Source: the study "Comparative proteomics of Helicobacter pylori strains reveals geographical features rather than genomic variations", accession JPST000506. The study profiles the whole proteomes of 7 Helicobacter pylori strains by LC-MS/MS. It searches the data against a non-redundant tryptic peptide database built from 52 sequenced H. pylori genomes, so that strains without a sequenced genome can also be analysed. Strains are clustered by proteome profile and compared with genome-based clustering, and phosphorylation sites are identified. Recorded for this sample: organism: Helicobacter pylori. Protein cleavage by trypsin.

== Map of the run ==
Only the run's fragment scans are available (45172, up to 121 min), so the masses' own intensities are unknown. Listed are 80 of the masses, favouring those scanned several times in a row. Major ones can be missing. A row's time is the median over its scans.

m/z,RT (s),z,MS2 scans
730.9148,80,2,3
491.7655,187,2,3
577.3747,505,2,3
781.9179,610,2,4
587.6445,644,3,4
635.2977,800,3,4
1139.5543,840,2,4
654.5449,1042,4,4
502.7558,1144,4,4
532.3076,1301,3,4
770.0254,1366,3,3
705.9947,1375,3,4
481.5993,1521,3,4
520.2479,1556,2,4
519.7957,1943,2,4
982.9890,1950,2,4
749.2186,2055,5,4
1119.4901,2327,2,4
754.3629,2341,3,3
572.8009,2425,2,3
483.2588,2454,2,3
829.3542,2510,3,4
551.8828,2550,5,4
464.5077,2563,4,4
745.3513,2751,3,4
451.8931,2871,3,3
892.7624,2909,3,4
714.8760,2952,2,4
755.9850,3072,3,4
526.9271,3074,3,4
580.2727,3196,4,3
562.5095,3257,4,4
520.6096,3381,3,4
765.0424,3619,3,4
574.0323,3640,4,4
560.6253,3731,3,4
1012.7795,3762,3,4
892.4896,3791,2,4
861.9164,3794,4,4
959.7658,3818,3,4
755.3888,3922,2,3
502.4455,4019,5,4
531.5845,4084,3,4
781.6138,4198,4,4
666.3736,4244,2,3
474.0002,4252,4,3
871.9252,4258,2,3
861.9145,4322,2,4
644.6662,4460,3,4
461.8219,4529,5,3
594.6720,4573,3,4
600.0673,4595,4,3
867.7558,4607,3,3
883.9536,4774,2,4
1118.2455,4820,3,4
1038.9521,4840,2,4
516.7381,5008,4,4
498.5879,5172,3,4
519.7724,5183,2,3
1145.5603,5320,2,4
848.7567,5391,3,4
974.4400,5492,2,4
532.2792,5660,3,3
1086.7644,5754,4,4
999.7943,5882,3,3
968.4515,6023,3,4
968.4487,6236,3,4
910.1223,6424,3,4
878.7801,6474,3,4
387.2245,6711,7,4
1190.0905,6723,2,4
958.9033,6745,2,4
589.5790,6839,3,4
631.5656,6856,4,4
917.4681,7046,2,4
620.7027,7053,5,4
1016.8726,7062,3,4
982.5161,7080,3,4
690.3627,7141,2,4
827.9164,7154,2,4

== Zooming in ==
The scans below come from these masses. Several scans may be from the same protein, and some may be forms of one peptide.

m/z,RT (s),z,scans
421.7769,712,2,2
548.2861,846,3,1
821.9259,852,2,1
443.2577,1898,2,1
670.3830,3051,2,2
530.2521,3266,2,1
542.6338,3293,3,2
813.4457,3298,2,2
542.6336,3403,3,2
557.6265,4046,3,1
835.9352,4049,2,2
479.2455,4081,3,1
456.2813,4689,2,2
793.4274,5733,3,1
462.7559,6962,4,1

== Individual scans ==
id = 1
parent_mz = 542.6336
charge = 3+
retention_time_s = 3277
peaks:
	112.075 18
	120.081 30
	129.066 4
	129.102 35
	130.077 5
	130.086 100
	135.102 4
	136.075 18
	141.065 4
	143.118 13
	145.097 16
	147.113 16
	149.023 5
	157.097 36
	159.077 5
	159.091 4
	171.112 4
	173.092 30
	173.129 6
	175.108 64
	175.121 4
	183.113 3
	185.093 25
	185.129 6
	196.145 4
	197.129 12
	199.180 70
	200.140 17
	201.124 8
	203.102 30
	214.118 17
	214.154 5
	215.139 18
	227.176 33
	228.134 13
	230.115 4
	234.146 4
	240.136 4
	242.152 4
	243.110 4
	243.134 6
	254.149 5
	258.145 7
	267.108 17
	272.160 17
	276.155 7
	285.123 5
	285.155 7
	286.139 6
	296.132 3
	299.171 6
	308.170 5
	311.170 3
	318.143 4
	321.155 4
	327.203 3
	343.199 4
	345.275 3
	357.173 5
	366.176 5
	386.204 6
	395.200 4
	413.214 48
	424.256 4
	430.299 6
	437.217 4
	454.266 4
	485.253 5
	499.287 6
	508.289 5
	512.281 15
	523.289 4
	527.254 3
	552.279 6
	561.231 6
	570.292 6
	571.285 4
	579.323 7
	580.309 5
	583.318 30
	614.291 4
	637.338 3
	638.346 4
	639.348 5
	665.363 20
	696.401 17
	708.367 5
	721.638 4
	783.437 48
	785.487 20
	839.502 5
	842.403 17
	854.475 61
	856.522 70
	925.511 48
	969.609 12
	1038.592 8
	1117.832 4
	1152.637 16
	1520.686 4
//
Identified fragments: y1 147.113, y2 276.155, y3 413.214, y4 512.281, y5 583.318, y6 696.401, y7 783.437, y8 854.475, y9 925.511, y10 1038.592, y11 1152.637, b2 203.102, y1-H2O 129.102, y1-NH3 130.086, y2-H2O 258.145, y3-H2O 395.200, b2-H2O 185.093, b3-H2O 286.139, b4-H2O 357.173, b6-H2O 570.292, a2 175.108, int(AS-H2O) 141.065, int(AV-CO) 143.118, int(TA-CO) 145.097, int(AS) 159.077, int(AV) 171.112, int(TA) 173.092, int(SL-CO) 173.129, int(SL-H2O) 183.113, int(LA) 185.129, int(NL-CO) 200.140, int(SL) 201.124, int(VN) 214.118, int(NL) 228.134, int(AAS) 230.115, int(TAV-H2O) 254.149, int(HE) 267.108, int(TAV) 272.160, int(AVN) 285.155, int(NLA) 299.171, int(AVH) 308.170, int(VNL) 327.203, int(LAAS) 343.199, int(VHE) 366.176, int(TAVN) 386.204, int(AVHE) 437.217
Interpretation: TTTAVNLAASLAVHEK [99%]
Likely also present: ILANQLGIIK (2+), giving b2 227.176, y4 430.299, y7 785.487, y8 856.522, y9 969.609

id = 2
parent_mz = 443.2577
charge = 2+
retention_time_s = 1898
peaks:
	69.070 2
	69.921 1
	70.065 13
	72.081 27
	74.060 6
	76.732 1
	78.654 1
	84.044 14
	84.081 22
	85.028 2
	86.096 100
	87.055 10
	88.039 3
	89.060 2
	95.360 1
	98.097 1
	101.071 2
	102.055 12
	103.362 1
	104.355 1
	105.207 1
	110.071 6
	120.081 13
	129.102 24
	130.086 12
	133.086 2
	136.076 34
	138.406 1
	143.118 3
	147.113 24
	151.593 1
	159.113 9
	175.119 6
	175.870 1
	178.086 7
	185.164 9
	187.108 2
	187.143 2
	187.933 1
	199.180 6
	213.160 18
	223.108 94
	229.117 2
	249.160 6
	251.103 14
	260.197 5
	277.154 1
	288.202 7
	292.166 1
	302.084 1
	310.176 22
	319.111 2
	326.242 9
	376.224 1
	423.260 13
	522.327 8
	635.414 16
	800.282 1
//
Identified fragments: y1 147.113, y2 310.176, y3 423.260, y4 522.327, y5 635.414, b2 251.103, y1-H2O 129.102, y1-NH3 130.086, y2-H2O 292.166, a2 223.108, int(LV-CO) 185.164, int(LV) 213.160, int(YL-CO) 249.160, int(YL) 277.154, int(LVL) 326.242, int(YLV) 376.224, immonium V 72.081, immonium K-NH3 84.081, immonium L/I 86.096, immonium Y 136.076
Interpretation: SYLVLYK [98%]

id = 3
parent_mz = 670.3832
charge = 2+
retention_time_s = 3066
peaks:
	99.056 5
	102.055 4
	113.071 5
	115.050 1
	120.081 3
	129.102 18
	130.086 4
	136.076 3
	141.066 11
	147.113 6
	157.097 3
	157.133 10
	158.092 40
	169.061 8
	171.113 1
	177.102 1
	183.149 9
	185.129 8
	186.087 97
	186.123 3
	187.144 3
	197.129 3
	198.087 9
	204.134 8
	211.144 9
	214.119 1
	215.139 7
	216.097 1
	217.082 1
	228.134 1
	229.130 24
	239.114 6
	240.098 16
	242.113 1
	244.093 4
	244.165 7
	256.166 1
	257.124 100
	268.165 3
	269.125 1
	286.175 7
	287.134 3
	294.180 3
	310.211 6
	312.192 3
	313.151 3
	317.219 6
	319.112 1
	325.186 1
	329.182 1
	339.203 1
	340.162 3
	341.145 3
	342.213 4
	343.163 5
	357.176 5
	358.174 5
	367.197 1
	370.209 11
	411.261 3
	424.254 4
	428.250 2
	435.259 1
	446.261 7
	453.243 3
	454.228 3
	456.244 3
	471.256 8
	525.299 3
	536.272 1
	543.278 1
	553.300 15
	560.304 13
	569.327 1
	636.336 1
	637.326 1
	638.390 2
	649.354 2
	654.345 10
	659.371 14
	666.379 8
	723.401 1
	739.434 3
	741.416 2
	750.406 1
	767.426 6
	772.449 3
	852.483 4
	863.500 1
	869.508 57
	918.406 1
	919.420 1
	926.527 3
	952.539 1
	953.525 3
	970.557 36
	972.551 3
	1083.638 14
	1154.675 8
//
Identified fragments: y1 147.113, y2 204.134, y3 317.219, y4 446.261, y5 560.304, y6 659.371, y7 772.449, y8 869.508, y8^2 435.259, y9 970.557, y10 1083.638, y11 1154.675, b2 186.087, b3 257.124, b4 370.209, b5 471.256, y1-H2O 129.102, y1-NH3 130.086, y2-H2O 186.123, y4-H2O 428.250, y5-NH3 543.278, y8-NH3 852.483, y9-H2O 952.539, y9-NH3 953.525, y11-NH3^2 569.327, b2-NH3 169.061, b3-H2O 239.114, b3-NH3 240.098, b5-H2O 453.243, b5-NH3 454.228, a2 158.092, a3 229.130, a4 342.213, int(AI-CO) 157.133, int(IG) 171.113, int(PI-CO) 183.149, int(AI) 185.129, int(IT-CO) 187.144, int(IT-H2O) 197.129, int(PI) 211.144, int(VN) 214.119, int(IT) 215.139, int(NE-CO) 216.097, int(NE) 244.093, int(AAI) 256.166, int(AIT-H2O) 268.165, int(AIT) 286.175, int(ITP-H2O) 294.180, int(PIV) 310.211, int(ITP) 312.192, int(VNE) 343.163, int(NEI) 357.176, int(TPIV) 411.261, int(PIVN) 424.254, int(IVNE) 456.244, int(PIVNE) 553.300, int(PIVNEI) 666.379, immonium E 102.055
Interpretation: NAAITPIVNEIGK [99%]

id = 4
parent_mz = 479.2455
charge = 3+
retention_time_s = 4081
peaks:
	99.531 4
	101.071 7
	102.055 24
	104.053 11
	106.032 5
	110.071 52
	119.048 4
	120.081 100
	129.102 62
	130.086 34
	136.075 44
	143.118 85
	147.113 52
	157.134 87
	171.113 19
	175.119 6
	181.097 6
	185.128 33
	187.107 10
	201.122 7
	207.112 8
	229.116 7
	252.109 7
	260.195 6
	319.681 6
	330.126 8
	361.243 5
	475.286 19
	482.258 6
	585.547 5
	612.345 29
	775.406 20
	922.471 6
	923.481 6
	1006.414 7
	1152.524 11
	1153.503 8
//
Identified fragments: y1 147.113, y2 260.195, y3 361.243, y4 475.286, y5 612.345, y6 775.406, y7 922.471, y9 1152.524, b2 185.128, y1-H2O 129.102, y1-NH3 130.086, a2 157.134, int(AV-CO) 143.118, int(AV) 171.113, int(HN) 252.109, int(VDD) 330.126, immonium H 110.071, immonium F 120.081, immonium Y 136.075, y7 13C 923.481
Interpretation: LAVDDFYHNTLK [99%]

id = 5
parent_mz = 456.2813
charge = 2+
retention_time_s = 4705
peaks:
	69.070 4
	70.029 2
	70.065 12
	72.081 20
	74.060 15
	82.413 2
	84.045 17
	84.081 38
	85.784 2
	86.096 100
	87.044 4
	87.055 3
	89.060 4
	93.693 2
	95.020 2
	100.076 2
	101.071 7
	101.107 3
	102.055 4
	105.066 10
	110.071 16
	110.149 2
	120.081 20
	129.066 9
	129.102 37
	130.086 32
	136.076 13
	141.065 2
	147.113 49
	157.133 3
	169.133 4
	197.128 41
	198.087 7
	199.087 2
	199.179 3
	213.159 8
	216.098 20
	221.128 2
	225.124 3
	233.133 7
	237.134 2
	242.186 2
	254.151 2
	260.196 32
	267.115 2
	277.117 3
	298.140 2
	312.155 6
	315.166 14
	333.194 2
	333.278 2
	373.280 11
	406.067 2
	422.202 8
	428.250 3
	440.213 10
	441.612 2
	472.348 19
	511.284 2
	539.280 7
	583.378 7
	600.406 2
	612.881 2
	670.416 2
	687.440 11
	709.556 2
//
Identified fragments: y1 147.113, y2 260.196, y3 373.280, y4 472.348, y5 600.406, y6 687.440, b2 225.124, b3 312.155, b4 440.213, b5 539.280, y1-H2O 129.102, y1-NH3 130.086, y2-H2O 242.186, y5-NH3 583.378, y6-NH3 670.416, b4-H2O 422.202, a1 84.045, a2 197.128, a5 511.284, int(SQ-H2O) 198.087, int(VI) 213.159, int(SQ) 216.098, int(SQV) 315.166, int(ISQV) 428.250, immonium V 72.081, immonium K-NH3 84.081, immonium L/I 86.096, immonium Q 101.071, immonium K 101.107
Interpretation: [-17.0265]-QISQVILK [99%]

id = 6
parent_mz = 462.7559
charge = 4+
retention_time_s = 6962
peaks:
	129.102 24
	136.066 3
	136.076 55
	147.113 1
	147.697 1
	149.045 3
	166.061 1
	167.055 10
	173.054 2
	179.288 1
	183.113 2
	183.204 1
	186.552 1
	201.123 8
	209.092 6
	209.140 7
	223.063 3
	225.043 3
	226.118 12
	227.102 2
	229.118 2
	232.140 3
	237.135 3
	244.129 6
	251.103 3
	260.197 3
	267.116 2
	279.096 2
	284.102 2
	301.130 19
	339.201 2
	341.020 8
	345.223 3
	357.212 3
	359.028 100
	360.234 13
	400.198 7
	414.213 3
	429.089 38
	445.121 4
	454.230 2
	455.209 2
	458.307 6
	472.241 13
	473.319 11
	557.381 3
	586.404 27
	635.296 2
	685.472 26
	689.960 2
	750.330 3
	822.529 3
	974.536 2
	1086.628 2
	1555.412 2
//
Identified fragments: y1 147.113, y3 360.234, y4 473.319, y5 586.404, y6 685.472, y7 822.529, b2 244.129, b3 357.212, b4 472.241, b6 750.330, y1-H2O 129.102, b2-H2O 226.118, b2-NH3 227.102, b3-H2O 339.201, b4-H2O 454.230, b4-NH3 455.209, int(YHV) 400.198, int(IYH) 414.213, immonium Y 136.076
Interpretation: DKIDYDIYHVLIGRK [99%]

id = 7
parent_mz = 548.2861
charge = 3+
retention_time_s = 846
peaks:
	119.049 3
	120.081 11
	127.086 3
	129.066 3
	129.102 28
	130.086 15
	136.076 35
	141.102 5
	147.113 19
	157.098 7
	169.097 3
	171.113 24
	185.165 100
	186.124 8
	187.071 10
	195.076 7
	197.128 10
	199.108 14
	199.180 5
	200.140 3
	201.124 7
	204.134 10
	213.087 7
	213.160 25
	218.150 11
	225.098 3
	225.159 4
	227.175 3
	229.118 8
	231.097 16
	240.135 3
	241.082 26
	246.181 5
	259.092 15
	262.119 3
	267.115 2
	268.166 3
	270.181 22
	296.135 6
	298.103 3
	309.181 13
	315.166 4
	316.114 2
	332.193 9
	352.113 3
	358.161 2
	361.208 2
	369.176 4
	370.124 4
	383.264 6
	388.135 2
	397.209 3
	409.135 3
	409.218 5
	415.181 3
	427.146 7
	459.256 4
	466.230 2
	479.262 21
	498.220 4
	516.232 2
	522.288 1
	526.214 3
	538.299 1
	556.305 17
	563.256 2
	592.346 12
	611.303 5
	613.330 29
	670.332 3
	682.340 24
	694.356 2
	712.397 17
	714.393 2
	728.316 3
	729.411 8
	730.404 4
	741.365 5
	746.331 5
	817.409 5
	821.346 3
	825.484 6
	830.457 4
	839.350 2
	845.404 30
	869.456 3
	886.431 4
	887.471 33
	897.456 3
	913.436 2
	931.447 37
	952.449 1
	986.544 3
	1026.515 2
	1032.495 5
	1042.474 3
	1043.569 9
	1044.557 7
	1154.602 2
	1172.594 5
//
Identified fragments: y1 147.113, y2 218.150, y3 332.193, y4 479.262, y4^2 240.135, y5 592.346, y6 729.411, y7 830.457, y8 887.471, y9 986.544, y10 1043.569, y10^2 522.288, y11 1172.594, b2 213.160, y1-H2O 129.102, y1-NH3 130.086, y2-H2O 200.140, y2-NH3 201.124, y3-NH3 315.166, y8-H2O 869.456, y11-H2O 1154.602, a2 185.165, int(GTH) 296.135, int(EEG-H2O) 298.103, int(EEG) 316.114, int(VEE) 358.161, int(EEE-H2O) 370.124, int(EEE) 388.135, int(GTHI) 409.218, int(EEGV) 415.181, immonium F 120.081
Interpretation: LVEEEGVGTHIFNAK [99%]
Likely also present: GVLLVGPPGTGK (2+), giving b2 157.098, y2 204.134, b3 270.181, b4 383.264, y5 459.256, y6 556.305, y7 613.330, y8 712.397, y9 825.484

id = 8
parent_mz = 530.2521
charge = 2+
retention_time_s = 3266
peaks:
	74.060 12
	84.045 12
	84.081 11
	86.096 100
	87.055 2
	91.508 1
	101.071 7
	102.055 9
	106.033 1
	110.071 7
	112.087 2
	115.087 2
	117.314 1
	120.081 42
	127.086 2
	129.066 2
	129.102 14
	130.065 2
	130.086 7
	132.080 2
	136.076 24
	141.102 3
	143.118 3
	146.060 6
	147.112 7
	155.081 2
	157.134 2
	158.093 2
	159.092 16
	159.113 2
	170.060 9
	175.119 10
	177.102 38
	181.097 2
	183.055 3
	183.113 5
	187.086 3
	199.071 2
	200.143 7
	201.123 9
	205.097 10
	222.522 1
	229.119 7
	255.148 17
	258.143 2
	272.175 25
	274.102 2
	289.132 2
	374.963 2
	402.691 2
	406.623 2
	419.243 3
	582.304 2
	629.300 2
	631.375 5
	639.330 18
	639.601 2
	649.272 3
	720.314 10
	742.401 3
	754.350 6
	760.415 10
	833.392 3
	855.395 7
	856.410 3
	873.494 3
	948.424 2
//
Identified fragments: y1 175.119, y3 419.243, y4 582.304, y5 639.330, y7 855.395, b2 205.097, y1-NH3 158.093, y2-NH3 289.132, b2-H2O 187.086, a2 177.102, int(TDG) 274.102, immonium T 74.060, immonium L/I 86.096, immonium R-NH3 112.087, immonium F 120.081, immonium Y 136.076
Interpretation: GFTDGYLMR [99%]

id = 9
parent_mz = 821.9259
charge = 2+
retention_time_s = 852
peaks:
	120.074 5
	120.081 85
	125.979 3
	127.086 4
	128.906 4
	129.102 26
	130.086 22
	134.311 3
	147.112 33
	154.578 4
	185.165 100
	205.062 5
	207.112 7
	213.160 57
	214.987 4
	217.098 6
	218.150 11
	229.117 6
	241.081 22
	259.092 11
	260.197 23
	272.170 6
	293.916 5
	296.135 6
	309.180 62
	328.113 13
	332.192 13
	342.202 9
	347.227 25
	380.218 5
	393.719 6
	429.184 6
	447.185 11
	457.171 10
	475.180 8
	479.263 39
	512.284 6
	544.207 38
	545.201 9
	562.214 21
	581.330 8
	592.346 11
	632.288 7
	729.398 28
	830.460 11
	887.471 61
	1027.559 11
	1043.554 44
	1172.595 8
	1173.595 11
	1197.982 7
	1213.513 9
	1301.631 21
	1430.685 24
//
The same neutral mass as scan 7, at another charge and at about the same time. Shared peaks include that scan's y3, y4, y5, y6, y7, y8, y10 and y11.
Identified fragments: y1 147.112, y2 218.150, y3 332.192, y4 479.263, y5 592.346, y6 729.398, y7 830.460, y8 887.471, y10 1043.554, y11 1172.595, y12 1301.631, y13 1430.685, b2 213.160, b3 342.202, y1-H2O 129.102, y1-NH3 130.086, a2 185.165, int(VE) 229.117, int(EE-H2O) 241.081, int(EE) 259.092, int(GTH) 296.135, immonium F 120.081, y11 13C 1173.595
Interpretation: LVEEEGVGTHIFNAK [99%]

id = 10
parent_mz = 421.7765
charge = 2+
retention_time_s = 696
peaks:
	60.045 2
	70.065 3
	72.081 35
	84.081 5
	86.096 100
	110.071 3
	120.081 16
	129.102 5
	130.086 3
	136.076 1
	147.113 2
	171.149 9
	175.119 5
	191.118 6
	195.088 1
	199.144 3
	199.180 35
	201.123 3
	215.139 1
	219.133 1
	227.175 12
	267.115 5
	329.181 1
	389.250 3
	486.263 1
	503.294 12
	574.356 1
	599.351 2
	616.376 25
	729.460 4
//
Identified fragments: y1 175.119, y3 389.250, y4 503.294, y5 616.376, y6 729.460, b2 227.175, y4-NH3 486.263, y5-NH3 599.351, a2 199.180, int(TI) 215.139, int(LNT) 329.181, immonium L/I 86.096
Interpretation: LLLNTIR [90%]

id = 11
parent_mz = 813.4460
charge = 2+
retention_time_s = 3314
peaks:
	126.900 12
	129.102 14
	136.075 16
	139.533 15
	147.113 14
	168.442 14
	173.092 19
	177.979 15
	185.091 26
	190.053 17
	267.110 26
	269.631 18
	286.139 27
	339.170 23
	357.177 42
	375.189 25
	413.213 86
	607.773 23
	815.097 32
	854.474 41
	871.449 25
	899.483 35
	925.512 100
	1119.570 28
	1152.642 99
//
The same neutral mass as scan 1, in a different charge state. Recurring here: scan 1's y1, y3, y8, y9 and y11.
Identified fragments: y1 147.113, y3 413.213, y8 854.474, y9 925.512, y11 1152.642, b4 375.189, y1-H2O 129.102, b2-H2O 185.091, b3-H2O 286.139, b4-H2O 357.177, int(TA) 173.092, int(HE) 267.110
Interpretation: TTTAVNLAASLAVHEK [90%]

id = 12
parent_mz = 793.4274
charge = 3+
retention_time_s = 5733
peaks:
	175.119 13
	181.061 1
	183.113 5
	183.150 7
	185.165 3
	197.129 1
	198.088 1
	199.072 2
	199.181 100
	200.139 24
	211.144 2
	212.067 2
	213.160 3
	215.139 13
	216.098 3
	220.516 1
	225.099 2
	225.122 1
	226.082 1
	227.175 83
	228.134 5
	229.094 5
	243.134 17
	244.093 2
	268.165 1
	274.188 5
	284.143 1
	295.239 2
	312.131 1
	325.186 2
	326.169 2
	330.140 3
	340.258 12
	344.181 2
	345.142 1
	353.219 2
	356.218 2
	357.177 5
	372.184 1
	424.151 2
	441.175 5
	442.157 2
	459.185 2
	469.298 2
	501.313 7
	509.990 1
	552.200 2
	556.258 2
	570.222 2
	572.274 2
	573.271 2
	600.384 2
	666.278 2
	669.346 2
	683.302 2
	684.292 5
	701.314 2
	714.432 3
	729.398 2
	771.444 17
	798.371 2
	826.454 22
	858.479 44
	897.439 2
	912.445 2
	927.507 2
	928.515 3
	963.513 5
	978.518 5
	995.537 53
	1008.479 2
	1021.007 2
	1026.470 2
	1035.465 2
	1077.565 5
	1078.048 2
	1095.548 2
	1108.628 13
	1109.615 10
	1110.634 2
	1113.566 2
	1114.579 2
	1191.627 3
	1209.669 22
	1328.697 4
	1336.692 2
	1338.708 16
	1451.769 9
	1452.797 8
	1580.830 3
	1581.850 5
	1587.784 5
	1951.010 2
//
Identified fragments: y1 175.119, y2 274.188, y4 501.313, y5 600.384, y6 714.432, y7 771.444, y8 858.479, y9 995.537, y10 1108.628, y11 1209.669, y12 1338.708, y13 1451.769, y14 1580.830, b2 227.175, b3 340.258, b4 469.298, y9-NH3 978.518, a2 199.181, int(LV-CO) 185.165, int(TI-H2O) 197.129, int(NT-H2O) 198.088, int(LV) 213.160, int(TI) 215.139, int(NT) 216.098, int(HS) 225.099, int(LE-H2O) 225.122, int(EN-H2O) 226.082, int(NN) 229.094, int(LE) 243.134, int(EN) 244.093, int(NNT-H2O) 312.131, int(TEL-H2O) 326.169, int(NNT) 330.140, int(TEL) 344.181, int(NTE) 345.142, int(LLE) 356.218, int(LEN) 357.177, int(ENNT) 459.185
Interpretation: ILLENNTELETIHSGNVNLVR [99%]
Likely also present: NIPIGTVVHNIEMHPGAGGQLAR (3+), giving b2 228.134, b3 325.186, y8 729.398, y9 826.454, y10 963.513, y15 1587.784

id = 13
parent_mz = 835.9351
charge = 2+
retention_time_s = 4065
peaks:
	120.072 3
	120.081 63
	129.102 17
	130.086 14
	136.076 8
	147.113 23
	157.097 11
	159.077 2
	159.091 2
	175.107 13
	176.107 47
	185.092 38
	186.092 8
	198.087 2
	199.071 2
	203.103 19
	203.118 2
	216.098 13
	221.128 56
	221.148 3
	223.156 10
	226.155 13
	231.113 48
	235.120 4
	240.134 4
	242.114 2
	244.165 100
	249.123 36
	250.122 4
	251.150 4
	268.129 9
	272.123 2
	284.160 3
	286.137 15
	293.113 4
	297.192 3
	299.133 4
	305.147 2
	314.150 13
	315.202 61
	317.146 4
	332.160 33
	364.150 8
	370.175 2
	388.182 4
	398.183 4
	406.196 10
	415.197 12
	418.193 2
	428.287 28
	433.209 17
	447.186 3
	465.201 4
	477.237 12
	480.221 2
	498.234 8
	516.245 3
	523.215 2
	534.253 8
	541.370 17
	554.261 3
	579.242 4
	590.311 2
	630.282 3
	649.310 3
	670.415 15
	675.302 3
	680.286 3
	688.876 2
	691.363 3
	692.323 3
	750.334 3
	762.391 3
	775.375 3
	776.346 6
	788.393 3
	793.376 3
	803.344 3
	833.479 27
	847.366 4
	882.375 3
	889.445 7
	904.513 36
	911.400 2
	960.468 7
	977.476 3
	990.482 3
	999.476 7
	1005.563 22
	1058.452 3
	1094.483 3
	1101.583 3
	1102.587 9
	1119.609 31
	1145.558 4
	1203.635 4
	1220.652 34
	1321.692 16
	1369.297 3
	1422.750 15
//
Identified fragments: y1 147.113, y2 244.165, y3 315.202, y4 428.287, y5 541.370, y6 670.415, y7 833.479, y8 904.513, y9 1005.563, y10 1119.609, y11 1220.652, y12 1321.692, y13 1422.750, b2 249.123, y1-H2O 129.102, y1-NH3 130.086, y2-H2O 226.155, y3-H2O 297.192, y10-H2O 1101.583, y10-NH3 1102.587, y11-NH3 1203.635, b2-H2O 231.113, b3-H2O 332.160, b4-H2O 433.209, b5-H2O 534.253, b7-NH3 750.334, a2 221.128, int(TT-CO) 175.107, int(TT-H2O) 185.092, int(TN-H2O) 198.087, int(TT) 203.103, int(TN) 216.098, int(YE) 293.113, int(TTN-H2O) 299.133, int(TTN) 317.146, int(AYE) 364.150, int(TNTA) 388.182, int(YEI) 406.196, int(TTTN) 418.193, int(TAYE) 465.201, int(AYEI) 477.237, immonium F 120.081, immonium Y 136.076
Interpretation: FTTTTNTAYEIIAPK [99%]

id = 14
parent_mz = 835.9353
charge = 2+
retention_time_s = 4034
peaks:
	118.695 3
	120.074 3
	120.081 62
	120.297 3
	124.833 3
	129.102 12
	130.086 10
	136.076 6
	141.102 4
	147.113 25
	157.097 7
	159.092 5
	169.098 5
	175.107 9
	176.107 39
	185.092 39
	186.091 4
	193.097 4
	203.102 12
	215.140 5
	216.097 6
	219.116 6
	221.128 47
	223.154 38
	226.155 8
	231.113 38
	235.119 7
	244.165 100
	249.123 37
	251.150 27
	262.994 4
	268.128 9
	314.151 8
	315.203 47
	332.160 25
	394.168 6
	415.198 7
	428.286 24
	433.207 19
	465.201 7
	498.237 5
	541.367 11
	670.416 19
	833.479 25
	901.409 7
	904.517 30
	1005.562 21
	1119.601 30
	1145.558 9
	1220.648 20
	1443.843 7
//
Same precursor as scan 13. Recurring here: scan 13's y4, y5, y6, y7, y8, y9, y10 and y11.
Identified fragments: y1 147.113, y2 244.165, y3 315.203, y4 428.286, y5 541.367, y6 670.416, y7 833.479, y8 904.517, y9 1005.562, y10 1119.601, y11 1220.648, b2 249.123, y1-H2O 129.102, y1-NH3 130.086, y2-H2O 226.155, b2-H2O 231.113, b3-H2O 332.160, b4-H2O 433.207, a2 221.128, int(AP-CO) 141.102, int(AP) 169.098, int(TT-CO) 175.107, int(TT-H2O) 185.092, int(TT) 203.102, int(TN) 216.097, int(TAYE) 465.201, immonium F 120.081, immonium Y 136.076
Interpretation: FTTTTNTAYEIIAPK [99%]

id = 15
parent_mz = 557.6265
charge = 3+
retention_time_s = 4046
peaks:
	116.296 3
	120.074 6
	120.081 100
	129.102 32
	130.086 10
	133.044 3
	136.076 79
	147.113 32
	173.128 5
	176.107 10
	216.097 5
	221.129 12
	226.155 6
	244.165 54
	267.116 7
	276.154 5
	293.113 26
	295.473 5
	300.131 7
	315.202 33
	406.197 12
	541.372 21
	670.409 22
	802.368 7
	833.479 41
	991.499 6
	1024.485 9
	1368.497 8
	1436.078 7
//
The same neutral mass as scan 14, at another charge and at about the same time. Recurring here: scan 14's y1, y2, y3, y5, y6 and y7.
Identified fragments: y1 147.113, y2 244.165, y3 315.202, y5 541.372, y6 670.409, y7 833.479, y1-H2O 129.102, y1-NH3 130.086, y2-H2O 226.155, a2 221.129, int(TN) 216.097, int(YE) 293.113, int(YEI) 406.197, immonium F 120.081, immonium Y 136.076
Interpretation: FTTTTNTAYEIIAPK [90%]

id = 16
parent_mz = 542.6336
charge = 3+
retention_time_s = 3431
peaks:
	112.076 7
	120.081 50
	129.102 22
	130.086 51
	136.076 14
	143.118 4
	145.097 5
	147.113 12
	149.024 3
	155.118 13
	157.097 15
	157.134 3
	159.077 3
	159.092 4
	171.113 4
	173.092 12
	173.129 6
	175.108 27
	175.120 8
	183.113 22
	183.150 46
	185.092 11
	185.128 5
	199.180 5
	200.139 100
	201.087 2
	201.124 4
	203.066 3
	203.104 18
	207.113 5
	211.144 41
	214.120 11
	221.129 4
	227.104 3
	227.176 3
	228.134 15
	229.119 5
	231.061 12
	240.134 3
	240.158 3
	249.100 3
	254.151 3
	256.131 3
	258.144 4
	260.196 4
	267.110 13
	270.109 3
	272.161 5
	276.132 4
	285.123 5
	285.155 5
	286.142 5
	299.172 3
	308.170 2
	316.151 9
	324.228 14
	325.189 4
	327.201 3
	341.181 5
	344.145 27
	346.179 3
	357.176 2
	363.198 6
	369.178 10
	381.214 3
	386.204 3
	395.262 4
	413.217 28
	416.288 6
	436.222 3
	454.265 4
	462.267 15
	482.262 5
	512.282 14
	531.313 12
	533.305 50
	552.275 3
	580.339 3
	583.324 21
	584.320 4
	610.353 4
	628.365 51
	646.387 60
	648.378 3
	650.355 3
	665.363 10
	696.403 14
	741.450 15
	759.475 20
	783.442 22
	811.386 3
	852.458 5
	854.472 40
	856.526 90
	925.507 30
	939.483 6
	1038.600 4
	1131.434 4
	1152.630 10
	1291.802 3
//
The same precursor as scan 1, but 3 min later. Recurring here: scan 1's y4, y5, y6, y7, y8, y9, y10 and y11.
Identified fragments: y1 147.113, y3 413.217, y3^2 207.113, y4 512.282, y5 583.324, y6 696.403, y7 783.442, y8 854.472, y9 925.507, y10 1038.600, y11 1152.630, b2 203.104, y1-H2O 129.102, y1-NH3 130.086, y2-H2O 258.144, b2-H2O 185.092, b3-H2O 286.142, b4-H2O 357.176, a2 175.108, int(TAV-H2O) 254.151, int(TAV) 272.161, int(AVN) 285.155, int(NLA) 299.172, int(TAVN) 386.204
Interpretation: TTTAVNLAASLAVHEK [99%]
Likely also present: NLPLIAVTSR (2+), giving y1 175.120, b2 228.134, b3 325.189, y3 363.198, y4 462.267, y5 533.305, y6 646.387, y7 759.475, y8 856.526

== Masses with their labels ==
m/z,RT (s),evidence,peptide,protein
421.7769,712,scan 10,LLLNTIR,ParA family protein (A0A1Q2PBS4)
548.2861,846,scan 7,LVEEEGVGTHIFNAK,trhP
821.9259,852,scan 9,LVEEEGVGTHIFNAK,trhP
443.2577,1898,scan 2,SYLVLYK,trhP
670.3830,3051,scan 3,NAAITPIVNEIGK,trhP
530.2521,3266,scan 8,GFTDGYLMR,trhP
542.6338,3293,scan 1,TTTAVNLAASLAVHEK,ParA family protein (A0A1Q2PBS4)
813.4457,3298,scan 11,TTTAVNLAASLAVHEK,ParA family protein (A0A1Q2PBS4)
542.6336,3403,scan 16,TTTAVNLAASLAVHEK,ParA family protein (A0A1Q2PBS4)
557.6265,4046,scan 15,FTTTTNTAYEIIAPK,trhP
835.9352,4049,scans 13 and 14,FTTTTNTAYEIIAPK,trhP
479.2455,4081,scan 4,LAVDDFYHNTLK,trhP
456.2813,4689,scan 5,[-17.0265]-QISQVILK,ParA family protein (A0A1Q2PBS4)
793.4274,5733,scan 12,ILLENNTELETIHSGNVNLVR,trhP
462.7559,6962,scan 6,DKIDYDIYHVLIGRK,ParA family protein (A0A1Q2PBS4)

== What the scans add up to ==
- Scans 1, 5, 6, 10, 11 and 16: 4 peptides of ParA family protein (F7218_06270, A0A1Q2PBS4). These scans cover residues 18-33, 55-77 and 166-172 of its 265 residues.
- Scans 2, 3, 4, 7, 8, 9, 12, 13, 14 and 15: 7 peptides of tRNA hydroxylation protein P (trhP, P56113). These scans cover residues 217-231, 272-283, 298-306, 343-370 and 378-405 of its 422 residues.